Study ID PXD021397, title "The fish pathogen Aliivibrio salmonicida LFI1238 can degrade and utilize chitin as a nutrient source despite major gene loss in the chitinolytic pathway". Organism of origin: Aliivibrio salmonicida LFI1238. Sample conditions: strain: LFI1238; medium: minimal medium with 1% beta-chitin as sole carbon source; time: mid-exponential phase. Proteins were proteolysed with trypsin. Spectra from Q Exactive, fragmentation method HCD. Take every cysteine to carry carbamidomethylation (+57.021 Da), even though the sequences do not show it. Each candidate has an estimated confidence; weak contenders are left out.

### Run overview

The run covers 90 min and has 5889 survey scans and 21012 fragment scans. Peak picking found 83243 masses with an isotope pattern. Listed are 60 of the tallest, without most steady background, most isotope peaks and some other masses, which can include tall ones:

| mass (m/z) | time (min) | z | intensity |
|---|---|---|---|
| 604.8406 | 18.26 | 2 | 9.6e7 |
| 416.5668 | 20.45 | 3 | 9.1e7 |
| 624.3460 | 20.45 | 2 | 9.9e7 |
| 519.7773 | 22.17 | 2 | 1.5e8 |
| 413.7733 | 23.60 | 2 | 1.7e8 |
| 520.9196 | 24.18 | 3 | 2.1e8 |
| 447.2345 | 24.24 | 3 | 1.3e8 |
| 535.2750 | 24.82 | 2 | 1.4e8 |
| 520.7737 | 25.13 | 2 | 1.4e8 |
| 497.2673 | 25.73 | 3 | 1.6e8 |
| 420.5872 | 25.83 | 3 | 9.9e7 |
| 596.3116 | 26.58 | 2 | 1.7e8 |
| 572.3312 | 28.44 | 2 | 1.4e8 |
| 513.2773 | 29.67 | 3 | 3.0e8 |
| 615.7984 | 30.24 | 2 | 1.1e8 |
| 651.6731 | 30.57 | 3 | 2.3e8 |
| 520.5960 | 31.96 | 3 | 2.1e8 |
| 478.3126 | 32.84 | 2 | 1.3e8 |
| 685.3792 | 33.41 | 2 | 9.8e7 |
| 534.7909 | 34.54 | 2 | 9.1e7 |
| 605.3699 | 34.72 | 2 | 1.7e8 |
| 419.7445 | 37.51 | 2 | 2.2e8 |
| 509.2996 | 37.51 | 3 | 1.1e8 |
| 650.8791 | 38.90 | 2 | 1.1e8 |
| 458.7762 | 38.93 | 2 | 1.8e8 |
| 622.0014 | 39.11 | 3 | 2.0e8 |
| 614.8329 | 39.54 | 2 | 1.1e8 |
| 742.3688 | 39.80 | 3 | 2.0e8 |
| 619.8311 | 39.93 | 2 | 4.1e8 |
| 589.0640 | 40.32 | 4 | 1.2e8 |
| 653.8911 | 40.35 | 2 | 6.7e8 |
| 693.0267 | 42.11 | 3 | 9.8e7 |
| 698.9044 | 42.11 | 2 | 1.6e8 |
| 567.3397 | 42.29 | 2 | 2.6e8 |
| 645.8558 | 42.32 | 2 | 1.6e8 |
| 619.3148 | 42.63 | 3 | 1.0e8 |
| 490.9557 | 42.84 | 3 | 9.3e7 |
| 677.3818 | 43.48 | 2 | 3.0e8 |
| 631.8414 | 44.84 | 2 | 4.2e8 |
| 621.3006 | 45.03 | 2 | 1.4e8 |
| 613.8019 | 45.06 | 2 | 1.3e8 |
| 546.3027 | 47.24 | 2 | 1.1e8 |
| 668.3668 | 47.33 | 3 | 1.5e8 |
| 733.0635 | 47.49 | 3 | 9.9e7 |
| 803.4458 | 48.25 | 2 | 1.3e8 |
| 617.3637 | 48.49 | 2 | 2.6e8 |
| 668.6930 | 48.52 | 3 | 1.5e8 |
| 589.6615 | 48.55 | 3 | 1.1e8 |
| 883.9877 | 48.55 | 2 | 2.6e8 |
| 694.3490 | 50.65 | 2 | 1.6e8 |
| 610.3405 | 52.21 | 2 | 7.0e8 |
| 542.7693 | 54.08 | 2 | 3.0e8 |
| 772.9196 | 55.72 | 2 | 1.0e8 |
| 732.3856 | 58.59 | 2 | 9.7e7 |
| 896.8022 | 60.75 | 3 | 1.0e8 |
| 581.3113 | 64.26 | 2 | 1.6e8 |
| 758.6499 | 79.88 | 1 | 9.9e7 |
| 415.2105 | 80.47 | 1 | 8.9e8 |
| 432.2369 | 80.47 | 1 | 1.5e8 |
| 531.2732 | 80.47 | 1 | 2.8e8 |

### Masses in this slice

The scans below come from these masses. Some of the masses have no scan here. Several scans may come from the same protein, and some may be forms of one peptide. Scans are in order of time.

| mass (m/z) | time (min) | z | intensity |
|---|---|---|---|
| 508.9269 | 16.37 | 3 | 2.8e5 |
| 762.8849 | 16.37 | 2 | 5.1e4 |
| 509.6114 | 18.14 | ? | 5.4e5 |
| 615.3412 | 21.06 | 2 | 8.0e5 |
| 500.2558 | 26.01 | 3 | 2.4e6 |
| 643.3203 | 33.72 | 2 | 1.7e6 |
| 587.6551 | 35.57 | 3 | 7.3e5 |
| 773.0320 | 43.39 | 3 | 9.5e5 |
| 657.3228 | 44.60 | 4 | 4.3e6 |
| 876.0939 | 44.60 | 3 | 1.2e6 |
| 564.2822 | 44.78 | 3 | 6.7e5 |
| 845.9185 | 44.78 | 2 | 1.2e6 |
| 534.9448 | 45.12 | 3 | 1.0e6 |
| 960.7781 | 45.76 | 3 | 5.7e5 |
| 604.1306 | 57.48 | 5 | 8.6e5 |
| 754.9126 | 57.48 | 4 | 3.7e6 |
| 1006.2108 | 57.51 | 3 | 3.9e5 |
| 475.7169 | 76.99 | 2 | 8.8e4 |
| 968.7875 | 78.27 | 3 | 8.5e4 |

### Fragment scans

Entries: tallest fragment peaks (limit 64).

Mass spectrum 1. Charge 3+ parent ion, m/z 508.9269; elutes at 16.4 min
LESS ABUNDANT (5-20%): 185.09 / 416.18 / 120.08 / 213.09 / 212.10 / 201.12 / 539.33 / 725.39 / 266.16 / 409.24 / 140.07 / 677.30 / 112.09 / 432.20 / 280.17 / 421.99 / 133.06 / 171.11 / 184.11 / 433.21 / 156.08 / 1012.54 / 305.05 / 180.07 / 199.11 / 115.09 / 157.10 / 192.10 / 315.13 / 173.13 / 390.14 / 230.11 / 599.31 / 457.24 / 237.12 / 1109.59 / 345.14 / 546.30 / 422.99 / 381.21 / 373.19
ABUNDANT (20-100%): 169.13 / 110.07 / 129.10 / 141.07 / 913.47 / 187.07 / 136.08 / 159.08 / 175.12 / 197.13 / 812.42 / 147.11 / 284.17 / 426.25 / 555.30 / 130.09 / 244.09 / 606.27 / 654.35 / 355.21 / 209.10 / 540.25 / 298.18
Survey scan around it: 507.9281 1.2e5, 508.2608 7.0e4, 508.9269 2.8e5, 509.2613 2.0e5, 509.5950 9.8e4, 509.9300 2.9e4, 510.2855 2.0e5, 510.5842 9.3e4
Explained peaks:
147.11 y1
284.17 y2
355.21 y3
426.25 y4
539.33 y5
654.35 y6
725.39 y7
812.42 y8
913.47 y9
457.24 y9^2
1012.54 y10
1109.59 y11
555.30 y11^2
187.07 b2
315.13 b3
416.18 b4
129.10 y1-H2O
130.09 y1-NH3
266.16 y2-H2O
546.30 y11-H2O^2
159.08 a2
280.17 internal TPV-H2O
298.18 internal TPV
345.14 internal DQT
110.07 Imm-H
Rank 1: ADQTPVTSADLAAHK
Reliability: almost certain, 99%
Other candidates: none
From: 3'(2'),5'-bisphosphate nucleotidase CysQ (cysQ, B6ENV9)

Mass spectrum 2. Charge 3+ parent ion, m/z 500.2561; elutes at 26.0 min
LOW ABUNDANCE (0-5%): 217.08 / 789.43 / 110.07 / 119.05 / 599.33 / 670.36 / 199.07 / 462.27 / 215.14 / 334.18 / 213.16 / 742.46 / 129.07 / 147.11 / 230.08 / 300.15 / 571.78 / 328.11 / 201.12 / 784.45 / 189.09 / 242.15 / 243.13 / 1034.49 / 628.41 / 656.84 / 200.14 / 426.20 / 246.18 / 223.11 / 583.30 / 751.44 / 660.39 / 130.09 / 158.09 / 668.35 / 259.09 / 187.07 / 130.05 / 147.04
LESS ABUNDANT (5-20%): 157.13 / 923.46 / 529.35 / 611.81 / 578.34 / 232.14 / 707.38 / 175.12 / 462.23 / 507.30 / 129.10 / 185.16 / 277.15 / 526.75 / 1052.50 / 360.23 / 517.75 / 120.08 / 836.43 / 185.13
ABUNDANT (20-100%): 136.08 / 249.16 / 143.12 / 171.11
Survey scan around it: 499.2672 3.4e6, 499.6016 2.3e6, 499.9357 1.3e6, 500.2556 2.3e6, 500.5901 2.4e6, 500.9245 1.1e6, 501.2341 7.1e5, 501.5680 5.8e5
Explained peaks:
175.12 y1
232.14 y2
360.23 y3
507.30 y4
578.34 y5
707.38 y6
836.43 y7
923.46 y8
462.23 y8^2
1052.50 y9
526.75 y9^2
583.30 y10^2
611.81 y11^2
668.35 y12^2
277.15 b2
334.18 b3
158.09 y1-NH3
1034.49 y9-H2O
517.75 y9-H2O^2
249.16 a2
143.12 internal LG-CO
171.11 internal LG
189.09 internal ES-CO
199.07 internal ES-H2O
215.14 internal LE-CO
217.08 internal ES
243.13 internal LE
259.09 internal EE
300.15 internal GLE
120.08 Imm-F
136.08 Imm-Y
Rank 1: YLGLESEEAFKGR
Reliability: almost certain, 99%
Other candidates: none
From: Thioredoxin reductase (trxB, B6ENM9)
Likely co-fragmented peptide: ALGLNDELAHSSIR, charge 3, m/z 499.27; its peaks: b2 185.13, b3 242.15, y4 462.27, y5 599.33, y6 670.36

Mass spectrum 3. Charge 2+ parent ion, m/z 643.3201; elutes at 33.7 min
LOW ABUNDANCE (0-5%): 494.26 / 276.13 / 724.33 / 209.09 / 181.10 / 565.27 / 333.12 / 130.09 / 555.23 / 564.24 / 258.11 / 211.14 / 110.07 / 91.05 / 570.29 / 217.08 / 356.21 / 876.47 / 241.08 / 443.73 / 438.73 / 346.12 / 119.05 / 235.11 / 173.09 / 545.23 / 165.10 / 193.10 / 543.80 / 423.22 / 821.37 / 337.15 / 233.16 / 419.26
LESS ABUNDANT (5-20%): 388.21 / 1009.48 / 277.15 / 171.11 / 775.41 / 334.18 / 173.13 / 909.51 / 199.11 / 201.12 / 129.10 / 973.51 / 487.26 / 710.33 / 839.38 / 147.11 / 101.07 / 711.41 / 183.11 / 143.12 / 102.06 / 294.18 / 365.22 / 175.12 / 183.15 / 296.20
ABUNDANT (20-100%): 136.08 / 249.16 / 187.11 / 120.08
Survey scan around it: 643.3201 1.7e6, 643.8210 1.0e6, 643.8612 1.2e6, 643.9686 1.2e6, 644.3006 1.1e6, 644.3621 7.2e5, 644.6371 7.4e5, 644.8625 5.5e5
Against scan 2, the neutral mass is about 213.12 Da lighter. Shared peaks include that scan's b2 and b3. Shifted by that mass: that scan's y3 to 147.11 (y1 here), y4 to 294.18 (y2 here), y5 to 365.22 (y3 here), y6 to 494.26 (y4 here), y8 to 710.33 (y6 here).
Explained peaks:
147.11 y1
294.18 y2
365.22 y3
494.26 y4
710.33 y6
839.38 y7
1009.48 y9
277.15 b2
334.18 b3
129.10 y1-H2O
130.09 y1-NH3
821.37 y7-H2O
249.16 a2
143.12 internal LG-CO
171.11 internal LG
217.08 internal ES
346.12 internal ESE
102.06 Imm-E
120.08 Imm-F
136.08 Imm-Y
Rank 1: YLGLESEEAFK
Reliability: almost certain, 99%
Other candidates: none
From: Thioredoxin reductase (trxB, B6ENM9)

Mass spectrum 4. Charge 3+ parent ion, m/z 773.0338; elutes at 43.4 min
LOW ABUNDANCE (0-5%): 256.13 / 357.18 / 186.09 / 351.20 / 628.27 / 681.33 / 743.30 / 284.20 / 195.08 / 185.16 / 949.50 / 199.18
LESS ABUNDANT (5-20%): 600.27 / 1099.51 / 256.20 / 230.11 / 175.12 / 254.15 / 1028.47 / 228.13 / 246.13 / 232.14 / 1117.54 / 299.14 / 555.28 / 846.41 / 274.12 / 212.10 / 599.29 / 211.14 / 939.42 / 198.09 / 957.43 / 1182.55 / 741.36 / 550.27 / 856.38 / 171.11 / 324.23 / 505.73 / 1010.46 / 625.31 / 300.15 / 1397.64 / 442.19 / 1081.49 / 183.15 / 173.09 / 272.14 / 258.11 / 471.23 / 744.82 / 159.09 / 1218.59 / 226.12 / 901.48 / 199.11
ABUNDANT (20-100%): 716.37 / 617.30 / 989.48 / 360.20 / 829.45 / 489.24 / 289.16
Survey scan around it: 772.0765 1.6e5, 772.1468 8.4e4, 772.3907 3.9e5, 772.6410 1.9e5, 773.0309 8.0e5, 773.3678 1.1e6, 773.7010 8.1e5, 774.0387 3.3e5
Explained peaks:
175.12 y1
232.14 y2
289.16 y3
360.20 y4
489.24 y5
617.30 y6
716.37 y7
829.45 y8
989.48 y9
1117.54 y10
1218.59 y11
171.11 b2
555.28 b6
741.36 b7
856.38 b8
957.43 b9
1028.47 b10
1099.51 b11
272.14 y3-NH3
471.23 y5-H2O
599.29 y6-H2O
600.27 y6-NH3
300.15 y6-H2O^2
550.27 y10-H2O^2
351.20 b4-H2O
939.42 b9-H2O
1010.46 b10-H2O
1081.49 b11-H2O
1182.55 b12-H2O
173.09 internal TA
186.09 internal AGG
199.11 internal PT
212.10 internal TQ-H2O
228.13 internal VQ
230.11 internal TQ
246.13 internal CI-CO
256.13 internal GPT
258.11 internal QE
274.12 internal CI
357.18 internal VQE
159.09 Imm-W
Rank 1: LGPTGEWDTAATQCIVQEAGGR
Reliability: almost certain, 99%
Other candidates: none
From: 3'(2'),5'-bisphosphate nucleotidase CysQ (cysQ, B6ENV9)

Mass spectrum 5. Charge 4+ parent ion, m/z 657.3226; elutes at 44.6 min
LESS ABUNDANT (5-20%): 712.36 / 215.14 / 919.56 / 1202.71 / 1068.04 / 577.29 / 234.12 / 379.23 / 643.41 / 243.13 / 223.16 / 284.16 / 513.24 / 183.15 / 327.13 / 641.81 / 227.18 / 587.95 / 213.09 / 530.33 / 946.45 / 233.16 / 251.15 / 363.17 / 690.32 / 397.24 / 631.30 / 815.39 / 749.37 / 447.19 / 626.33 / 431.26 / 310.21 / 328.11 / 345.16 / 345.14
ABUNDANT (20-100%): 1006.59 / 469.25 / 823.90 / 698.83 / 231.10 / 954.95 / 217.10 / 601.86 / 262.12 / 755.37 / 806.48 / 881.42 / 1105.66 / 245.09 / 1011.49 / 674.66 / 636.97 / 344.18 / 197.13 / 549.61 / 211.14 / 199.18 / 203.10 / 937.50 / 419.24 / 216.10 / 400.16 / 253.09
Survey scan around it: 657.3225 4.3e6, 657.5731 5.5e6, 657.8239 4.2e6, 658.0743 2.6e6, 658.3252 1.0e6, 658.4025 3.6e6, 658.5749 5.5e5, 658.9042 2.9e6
Explained peaks:
419.24 y3
937.50 y7
469.25 y7^2
577.29 y9^2
641.81 y10^2
698.83 y11^2
755.37 y12^2
823.90 y13^2
549.61 y13^3
881.42 y14^2
587.95 y14^3
954.95 y15^2
636.97 y15^3
1011.49 y16^2
674.66 y16^3
1068.04 y17^2
712.36 y17^3
262.12 b2
363.17 b3
690.32 y11-NH3^2
815.39 y13-NH3^2
946.45 y15-NH3^2
245.09 b2-NH3
345.16 b3-H2O
234.12 a2
199.18 internal II-CO
203.10 internal TE-CO
213.09 internal TE-H2O
215.14 internal EI-CO
216.10 internal NT
223.16 internal HI-CO
227.18 internal II
231.10 internal TE
243.13 internal EI
251.15 internal HI
253.09 internal DH
327.13 internal NTE-H2O
344.18 internal TEI
345.14 internal NTE
400.16 internal FDH
513.24 internal IFDH
Rank 1: FNTEIIFDHINETDFSQRPFR
Reliability: almost certain, 99%
Other candidates: none
From: Thioredoxin reductase (trxB, B6ENM9)

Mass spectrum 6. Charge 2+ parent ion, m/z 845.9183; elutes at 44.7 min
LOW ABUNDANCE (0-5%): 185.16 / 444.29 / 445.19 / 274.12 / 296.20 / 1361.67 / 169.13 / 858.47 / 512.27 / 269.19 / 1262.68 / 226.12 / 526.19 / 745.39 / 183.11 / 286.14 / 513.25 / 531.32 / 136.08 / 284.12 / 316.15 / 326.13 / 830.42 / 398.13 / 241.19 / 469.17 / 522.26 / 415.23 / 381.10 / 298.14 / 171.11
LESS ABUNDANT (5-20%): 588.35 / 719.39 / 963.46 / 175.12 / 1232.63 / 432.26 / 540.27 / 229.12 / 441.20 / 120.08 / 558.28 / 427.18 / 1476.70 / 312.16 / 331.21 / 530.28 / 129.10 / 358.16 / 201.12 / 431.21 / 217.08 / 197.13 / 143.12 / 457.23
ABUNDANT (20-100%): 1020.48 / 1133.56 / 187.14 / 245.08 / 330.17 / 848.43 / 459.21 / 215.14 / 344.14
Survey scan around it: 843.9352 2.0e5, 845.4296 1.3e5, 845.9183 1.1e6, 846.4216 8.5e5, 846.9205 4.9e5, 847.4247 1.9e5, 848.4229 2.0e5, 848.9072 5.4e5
Explained peaks:
175.12 y1
331.21 y3
432.26 y4
531.32 y5
588.35 y6
719.39 y7
848.43 y8
963.46 y9
1020.48 y10
1133.56 y11
1232.63 y12
1361.67 y13
1476.70 y14
215.14 b2
330.17 b3
459.21 b4
558.28 b5
415.23 y4-NH3
830.42 y8-H2O
197.13 b2-H2O
312.16 b3-H2O
441.20 b4-H2O
540.27 b5-H2O
187.14 a2
431.21 a4
530.28 a5
143.12 internal LG-CO
171.11 internal LG
183.11 internal VT-H2O
201.12 internal VT
217.08 internal DE-CO
229.12 internal LD
245.08 internal DE
286.14 internal LGD
326.13 internal DEV-H2O
344.14 internal DEV
358.16 internal LDE
457.23 internal LDEV
Rank 1: TLDEVLGDEMGVTGVR
Reliability: almost certain, 99%
Other candidates: none
From: Thioredoxin reductase (trxB, B6ENM9)

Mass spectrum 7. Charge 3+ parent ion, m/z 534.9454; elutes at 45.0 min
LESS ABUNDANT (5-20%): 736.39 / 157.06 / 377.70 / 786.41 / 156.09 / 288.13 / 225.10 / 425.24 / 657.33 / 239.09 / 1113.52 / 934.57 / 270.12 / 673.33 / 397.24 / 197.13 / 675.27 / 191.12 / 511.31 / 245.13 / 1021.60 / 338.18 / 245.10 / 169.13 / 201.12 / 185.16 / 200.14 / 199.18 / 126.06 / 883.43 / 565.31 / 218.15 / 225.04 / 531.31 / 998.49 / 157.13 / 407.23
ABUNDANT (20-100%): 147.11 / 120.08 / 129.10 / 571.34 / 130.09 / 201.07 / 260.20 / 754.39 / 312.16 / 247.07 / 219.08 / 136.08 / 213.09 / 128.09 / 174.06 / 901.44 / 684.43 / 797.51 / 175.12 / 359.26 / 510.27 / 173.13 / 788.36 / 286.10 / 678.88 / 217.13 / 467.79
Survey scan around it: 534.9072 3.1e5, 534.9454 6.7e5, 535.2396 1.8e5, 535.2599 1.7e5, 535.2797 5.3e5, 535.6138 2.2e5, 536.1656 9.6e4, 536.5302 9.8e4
Explained peaks:
147.11 y1
260.20 y2
359.26 y3
571.34 y5
684.43 y6
797.51 y7
934.57 y8
467.79 y8^2
1021.60 y9
511.31 y9^2
678.88 y12^2
736.39 y13^2
247.07 b2
129.10 y1-H2O
130.09 y1-NH3
219.08 a2
312.16 internal PDV
338.18 internal SHL
425.24 internal LPDV
120.08 Imm-F
Rank 1: MDSTFSHLLPDVIK
Reliability: almost certain, 99%
Other candidates: none
From: 3'(2'),5'-bisphosphate nucleotidase CysQ (cysQ, B6ENV9)

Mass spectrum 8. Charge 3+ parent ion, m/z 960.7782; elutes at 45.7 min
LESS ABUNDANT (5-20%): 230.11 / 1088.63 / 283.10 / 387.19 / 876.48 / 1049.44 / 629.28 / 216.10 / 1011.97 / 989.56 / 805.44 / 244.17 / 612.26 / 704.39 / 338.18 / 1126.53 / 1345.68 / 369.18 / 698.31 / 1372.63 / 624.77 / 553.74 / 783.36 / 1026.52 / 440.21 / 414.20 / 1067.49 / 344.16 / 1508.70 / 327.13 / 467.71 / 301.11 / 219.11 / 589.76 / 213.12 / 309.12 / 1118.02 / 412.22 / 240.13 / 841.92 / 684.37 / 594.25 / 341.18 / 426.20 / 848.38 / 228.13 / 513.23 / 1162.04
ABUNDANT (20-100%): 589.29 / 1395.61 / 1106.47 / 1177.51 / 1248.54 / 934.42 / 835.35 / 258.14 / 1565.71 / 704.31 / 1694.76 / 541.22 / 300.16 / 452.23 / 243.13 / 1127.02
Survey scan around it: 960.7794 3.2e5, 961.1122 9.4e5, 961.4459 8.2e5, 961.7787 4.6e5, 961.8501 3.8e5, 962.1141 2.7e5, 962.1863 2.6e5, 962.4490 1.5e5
Explained peaks:
338.18 y2
452.23 y3
589.29 y4
704.31 y5
835.35 y6
934.42 y7
467.71 y7^2
1049.44 y8
1106.47 y9
553.74 y9^2
1177.51 y10
1248.54 y11
624.77 y11^2
1395.61 y12
698.31 y12^2
1508.70 y13
1565.71 y14
783.36 y14^2
1694.76 y15
1011.97 y18^2
1126.53 y20^2
1162.04 y21^2
258.14 b3
387.19 b4
629.28 b7
1372.63 b14
1067.49 y19-NH3^2
1118.02 y20-NH3^2
240.13 b3-H2O
369.18 b4-H2O
426.20 b5-H2O
541.22 b6-NH3
612.26 b7-NH3
216.10 internal TN
219.11 internal FA
228.13 internal NI
230.11 internal TQ
243.13 internal LE
283.10 internal EGN-H2O
300.16 internal GLE
301.11 internal EGN
344.16 internal QTN
414.20 internal LEGN
1127.02 y20^2+i
Rank 1: SGLEGNATQTNIEGIFAAGDVMDHNYR
Reliability: almost certain, 99%
Other candidates: none
From: Thioredoxin reductase (trxB, B6ENM9)

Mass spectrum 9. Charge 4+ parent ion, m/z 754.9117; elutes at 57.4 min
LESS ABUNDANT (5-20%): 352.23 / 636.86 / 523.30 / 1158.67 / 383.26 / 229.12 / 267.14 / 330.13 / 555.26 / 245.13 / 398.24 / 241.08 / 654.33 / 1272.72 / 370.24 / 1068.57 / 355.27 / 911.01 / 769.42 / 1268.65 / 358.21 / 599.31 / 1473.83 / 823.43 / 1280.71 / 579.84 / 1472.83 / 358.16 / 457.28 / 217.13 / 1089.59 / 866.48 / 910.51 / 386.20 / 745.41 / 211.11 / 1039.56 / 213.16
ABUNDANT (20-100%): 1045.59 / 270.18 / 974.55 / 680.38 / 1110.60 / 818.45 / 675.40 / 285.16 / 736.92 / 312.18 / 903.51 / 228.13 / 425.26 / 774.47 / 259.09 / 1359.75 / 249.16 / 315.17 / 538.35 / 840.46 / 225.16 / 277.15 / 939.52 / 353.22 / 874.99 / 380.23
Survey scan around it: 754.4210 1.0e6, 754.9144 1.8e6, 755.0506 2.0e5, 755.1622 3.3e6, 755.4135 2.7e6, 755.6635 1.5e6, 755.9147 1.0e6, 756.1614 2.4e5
Explained peaks:
312.18 y2
425.26 y3
538.35 y4
675.40 y5
774.47 y6
903.51 y7
974.55 y8
1045.59 y9
523.30 y9^2
1158.67 y10
579.84 y10^2
1272.72 y11
636.86 y11^2
1359.75 y12
680.38 y12^2
1472.83 y13
736.92 y13^2
818.45 y14^2
874.99 y15^2
910.51 y16^2
1039.56 y18^2
270.18 b3
383.26 b4
769.42 b9
840.46 b10
939.52 b11
1068.57 b12
1268.65 b14
866.48 y15-NH3^2
823.43 b10-NH3
355.27 a4
211.11 internal VE-H2O
213.16 internal VI
228.13 internal NI
229.12 internal VE
241.08 internal EE-H2O
249.16 internal LY-CO
259.09 internal EE
277.15 internal LY
285.16 internal IGGG
315.17 internal LSN
330.13 internal EEA
358.16 internal VEE
386.20 internal NTAV
911.01 y16^2+i
1473.83 y13+i
Rank 1: VAVIGGGNTAVEEALYLSNIAAEVHLIHR
Reliability: almost certain, 99%
Other candidates: none
From: Thioredoxin reductase (trxB, B6ENM9)

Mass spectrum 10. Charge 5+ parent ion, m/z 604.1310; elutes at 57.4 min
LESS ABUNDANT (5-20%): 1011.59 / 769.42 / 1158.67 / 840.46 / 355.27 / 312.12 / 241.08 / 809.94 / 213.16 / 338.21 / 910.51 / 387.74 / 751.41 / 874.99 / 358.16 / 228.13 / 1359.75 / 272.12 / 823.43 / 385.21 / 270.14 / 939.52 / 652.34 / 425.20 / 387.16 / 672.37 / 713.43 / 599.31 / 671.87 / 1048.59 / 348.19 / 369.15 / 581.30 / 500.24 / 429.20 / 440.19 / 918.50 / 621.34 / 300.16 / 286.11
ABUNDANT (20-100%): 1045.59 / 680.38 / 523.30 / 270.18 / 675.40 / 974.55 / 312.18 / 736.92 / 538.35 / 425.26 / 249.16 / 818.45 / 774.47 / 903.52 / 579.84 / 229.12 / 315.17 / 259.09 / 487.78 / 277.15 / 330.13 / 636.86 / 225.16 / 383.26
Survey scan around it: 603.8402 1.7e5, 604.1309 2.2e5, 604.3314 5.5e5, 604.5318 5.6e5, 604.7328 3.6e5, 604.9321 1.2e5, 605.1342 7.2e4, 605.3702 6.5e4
Same neutral mass as scan 9, in a different charge state and at about the same time. Recurring here: scan 9's y10^2, y11^2, y12, y12^2, y13^2, y14^2, y15^2 and y16^2.
Explained peaks:
312.18 y2
425.26 y3
538.35 y4
675.40 y5
338.21 y5^2
774.47 y6
387.74 y6^2
903.52 y7
974.55 y8
487.78 y8^2
1045.59 y9
523.30 y9^2
1158.67 y10
579.84 y10^2
636.86 y11^2
1359.75 y12
680.38 y12^2
736.92 y13^2
818.45 y14^2
874.99 y15^2
910.51 y16^2
270.18 b3
383.26 b4
769.42 b9
840.46 b10
939.52 b11
671.87 y12-NH3^2
809.94 y14-NH3^2
751.41 b9-H2O
823.43 b10-NH3
355.27 a4
213.16 internal VI
228.13 internal NI
229.12 internal VE
241.08 internal EE-H2O
249.16 internal LY-CO
259.09 internal EE
272.12 internal AAE
277.15 internal LY
286.11 internal GGGN
300.16 internal AVE
312.12 internal EEA-H2O
315.17 internal LSN
330.13 internal EEA
348.19 internal ALY
358.16 internal VEE
429.20 internal AVEE
672.37 y12-NH3^2+i
Rank 1: VAVIGGGNTAVEEALYLSNIAAEVHLIHR
Reliability: almost certain, 99%
Other candidates: none
From: Thioredoxin reductase (trxB, B6ENM9)

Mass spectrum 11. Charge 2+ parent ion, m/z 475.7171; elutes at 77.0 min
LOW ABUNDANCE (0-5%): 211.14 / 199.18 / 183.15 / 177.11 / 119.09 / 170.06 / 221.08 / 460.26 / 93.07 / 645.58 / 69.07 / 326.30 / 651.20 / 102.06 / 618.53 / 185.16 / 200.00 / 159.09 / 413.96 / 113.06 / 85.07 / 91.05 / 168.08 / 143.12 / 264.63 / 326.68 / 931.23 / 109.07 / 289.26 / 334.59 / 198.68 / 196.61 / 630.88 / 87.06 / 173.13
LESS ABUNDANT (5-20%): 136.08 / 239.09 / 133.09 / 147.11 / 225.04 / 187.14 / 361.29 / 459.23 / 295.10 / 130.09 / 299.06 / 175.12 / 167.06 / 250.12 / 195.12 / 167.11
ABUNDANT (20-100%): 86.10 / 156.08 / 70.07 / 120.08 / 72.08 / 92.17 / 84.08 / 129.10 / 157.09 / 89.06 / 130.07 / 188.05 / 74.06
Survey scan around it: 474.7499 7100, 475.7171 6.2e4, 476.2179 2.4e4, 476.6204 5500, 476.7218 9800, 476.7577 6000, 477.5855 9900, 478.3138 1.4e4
Explained peaks: -
Rank 1: unknown

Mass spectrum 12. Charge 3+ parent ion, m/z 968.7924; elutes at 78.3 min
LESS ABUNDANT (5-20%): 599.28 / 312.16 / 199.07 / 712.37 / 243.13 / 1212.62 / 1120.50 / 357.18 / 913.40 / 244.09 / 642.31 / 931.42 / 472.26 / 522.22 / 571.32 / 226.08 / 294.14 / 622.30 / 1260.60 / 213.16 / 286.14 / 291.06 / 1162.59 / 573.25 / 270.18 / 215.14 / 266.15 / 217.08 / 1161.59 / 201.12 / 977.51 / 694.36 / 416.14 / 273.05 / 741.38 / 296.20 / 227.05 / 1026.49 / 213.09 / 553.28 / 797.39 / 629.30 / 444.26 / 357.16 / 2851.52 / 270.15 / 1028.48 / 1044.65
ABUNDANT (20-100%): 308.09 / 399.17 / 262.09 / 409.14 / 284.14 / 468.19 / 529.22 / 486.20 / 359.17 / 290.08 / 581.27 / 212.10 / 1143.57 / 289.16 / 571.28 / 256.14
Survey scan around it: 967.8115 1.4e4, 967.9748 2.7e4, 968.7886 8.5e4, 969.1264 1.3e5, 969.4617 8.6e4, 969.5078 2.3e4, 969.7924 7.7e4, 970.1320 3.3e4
Explained peaks:
308.09 y2
409.14 y3
522.22 y4
1120.50 y9
217.08 b2
573.25 b5
931.42 b8
1143.57 b10
290.08 y2-H2O
199.07 b2-H2O
312.16 b3-H2O
913.40 b8-H2O
1026.49 b9-H2O
270.18 internal VLG
286.14 internal LGD
357.18 internal LEN
359.17 internal PNF
399.17 internal PWD
416.14 internal GDEN
472.26 internal PNFI
486.20 internal PWDS
571.32 internal PNFIV
599.28 internal PWDSI
712.37 internal PWDSIL
Rank 1: ESLENPNFIVLGDENLPWDSILTCE
Reliability: highly likely, 90%
Other candidates: none
From: 3'(2'),5'-bisphosphate nucleotidase CysQ (cysQ, B6ENV9)

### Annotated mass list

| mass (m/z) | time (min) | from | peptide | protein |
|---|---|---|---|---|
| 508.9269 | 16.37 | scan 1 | ADQTPVTSADLAAHK | cysQ |
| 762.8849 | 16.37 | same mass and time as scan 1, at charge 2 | ADQTPVTSADLAAHK | cysQ |
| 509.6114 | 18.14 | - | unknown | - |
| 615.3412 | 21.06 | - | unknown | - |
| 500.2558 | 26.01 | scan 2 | YLGLESEEAFKGR | trxB |
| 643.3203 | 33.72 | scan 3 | YLGLESEEAFK | trxB |
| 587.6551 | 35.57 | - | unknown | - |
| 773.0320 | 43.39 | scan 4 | LGPTGEWDTAATQCIVQEAGGR | cysQ |
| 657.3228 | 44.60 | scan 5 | FNTEIIFDHINETDFSQRPFR | trxB |
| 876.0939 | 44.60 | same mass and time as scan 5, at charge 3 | FNTEIIFDHINETDFSQRPFR | trxB |
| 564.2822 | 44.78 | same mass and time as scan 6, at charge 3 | TLDEVLGDEMGVTGVR | trxB |
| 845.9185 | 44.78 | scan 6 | TLDEVLGDEMGVTGVR | trxB |
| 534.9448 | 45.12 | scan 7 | MDSTFSHLLPDVIK | cysQ |
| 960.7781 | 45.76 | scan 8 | SGLEGNATQTNIEGIFAAGDVMDHNYR | trxB |
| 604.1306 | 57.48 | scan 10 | VAVIGGGNTAVEEALYLSNIAAEVHLIHR | trxB |
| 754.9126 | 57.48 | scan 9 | VAVIGGGNTAVEEALYLSNIAAEVHLIHR | trxB |
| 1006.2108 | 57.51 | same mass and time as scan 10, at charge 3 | VAVIGGGNTAVEEALYLSNIAAEVHLIHR | trxB |
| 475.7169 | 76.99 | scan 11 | unknown | - |
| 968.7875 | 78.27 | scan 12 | ESLENPNFIVLGDENLPWDSILTCE | cysQ |

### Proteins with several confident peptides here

- Scans 1, 4, 7 and 12: 4 peptides of 3'(2'),5'-bisphosphate nucleotidase CysQ (cysQ, B6ENV9). These scans cover residues 1-14, 38-52, 212-233 and 248-272 of its 272 residues.
- Scans 2, 3, 5, 6, 8, 9 and 10: 6 peptides of Thioredoxin reductase (trxB, B6ENM9). These scans cover residues 76-96, 119-131, 149-177, 207-222 and 267-293 of its 321 residues.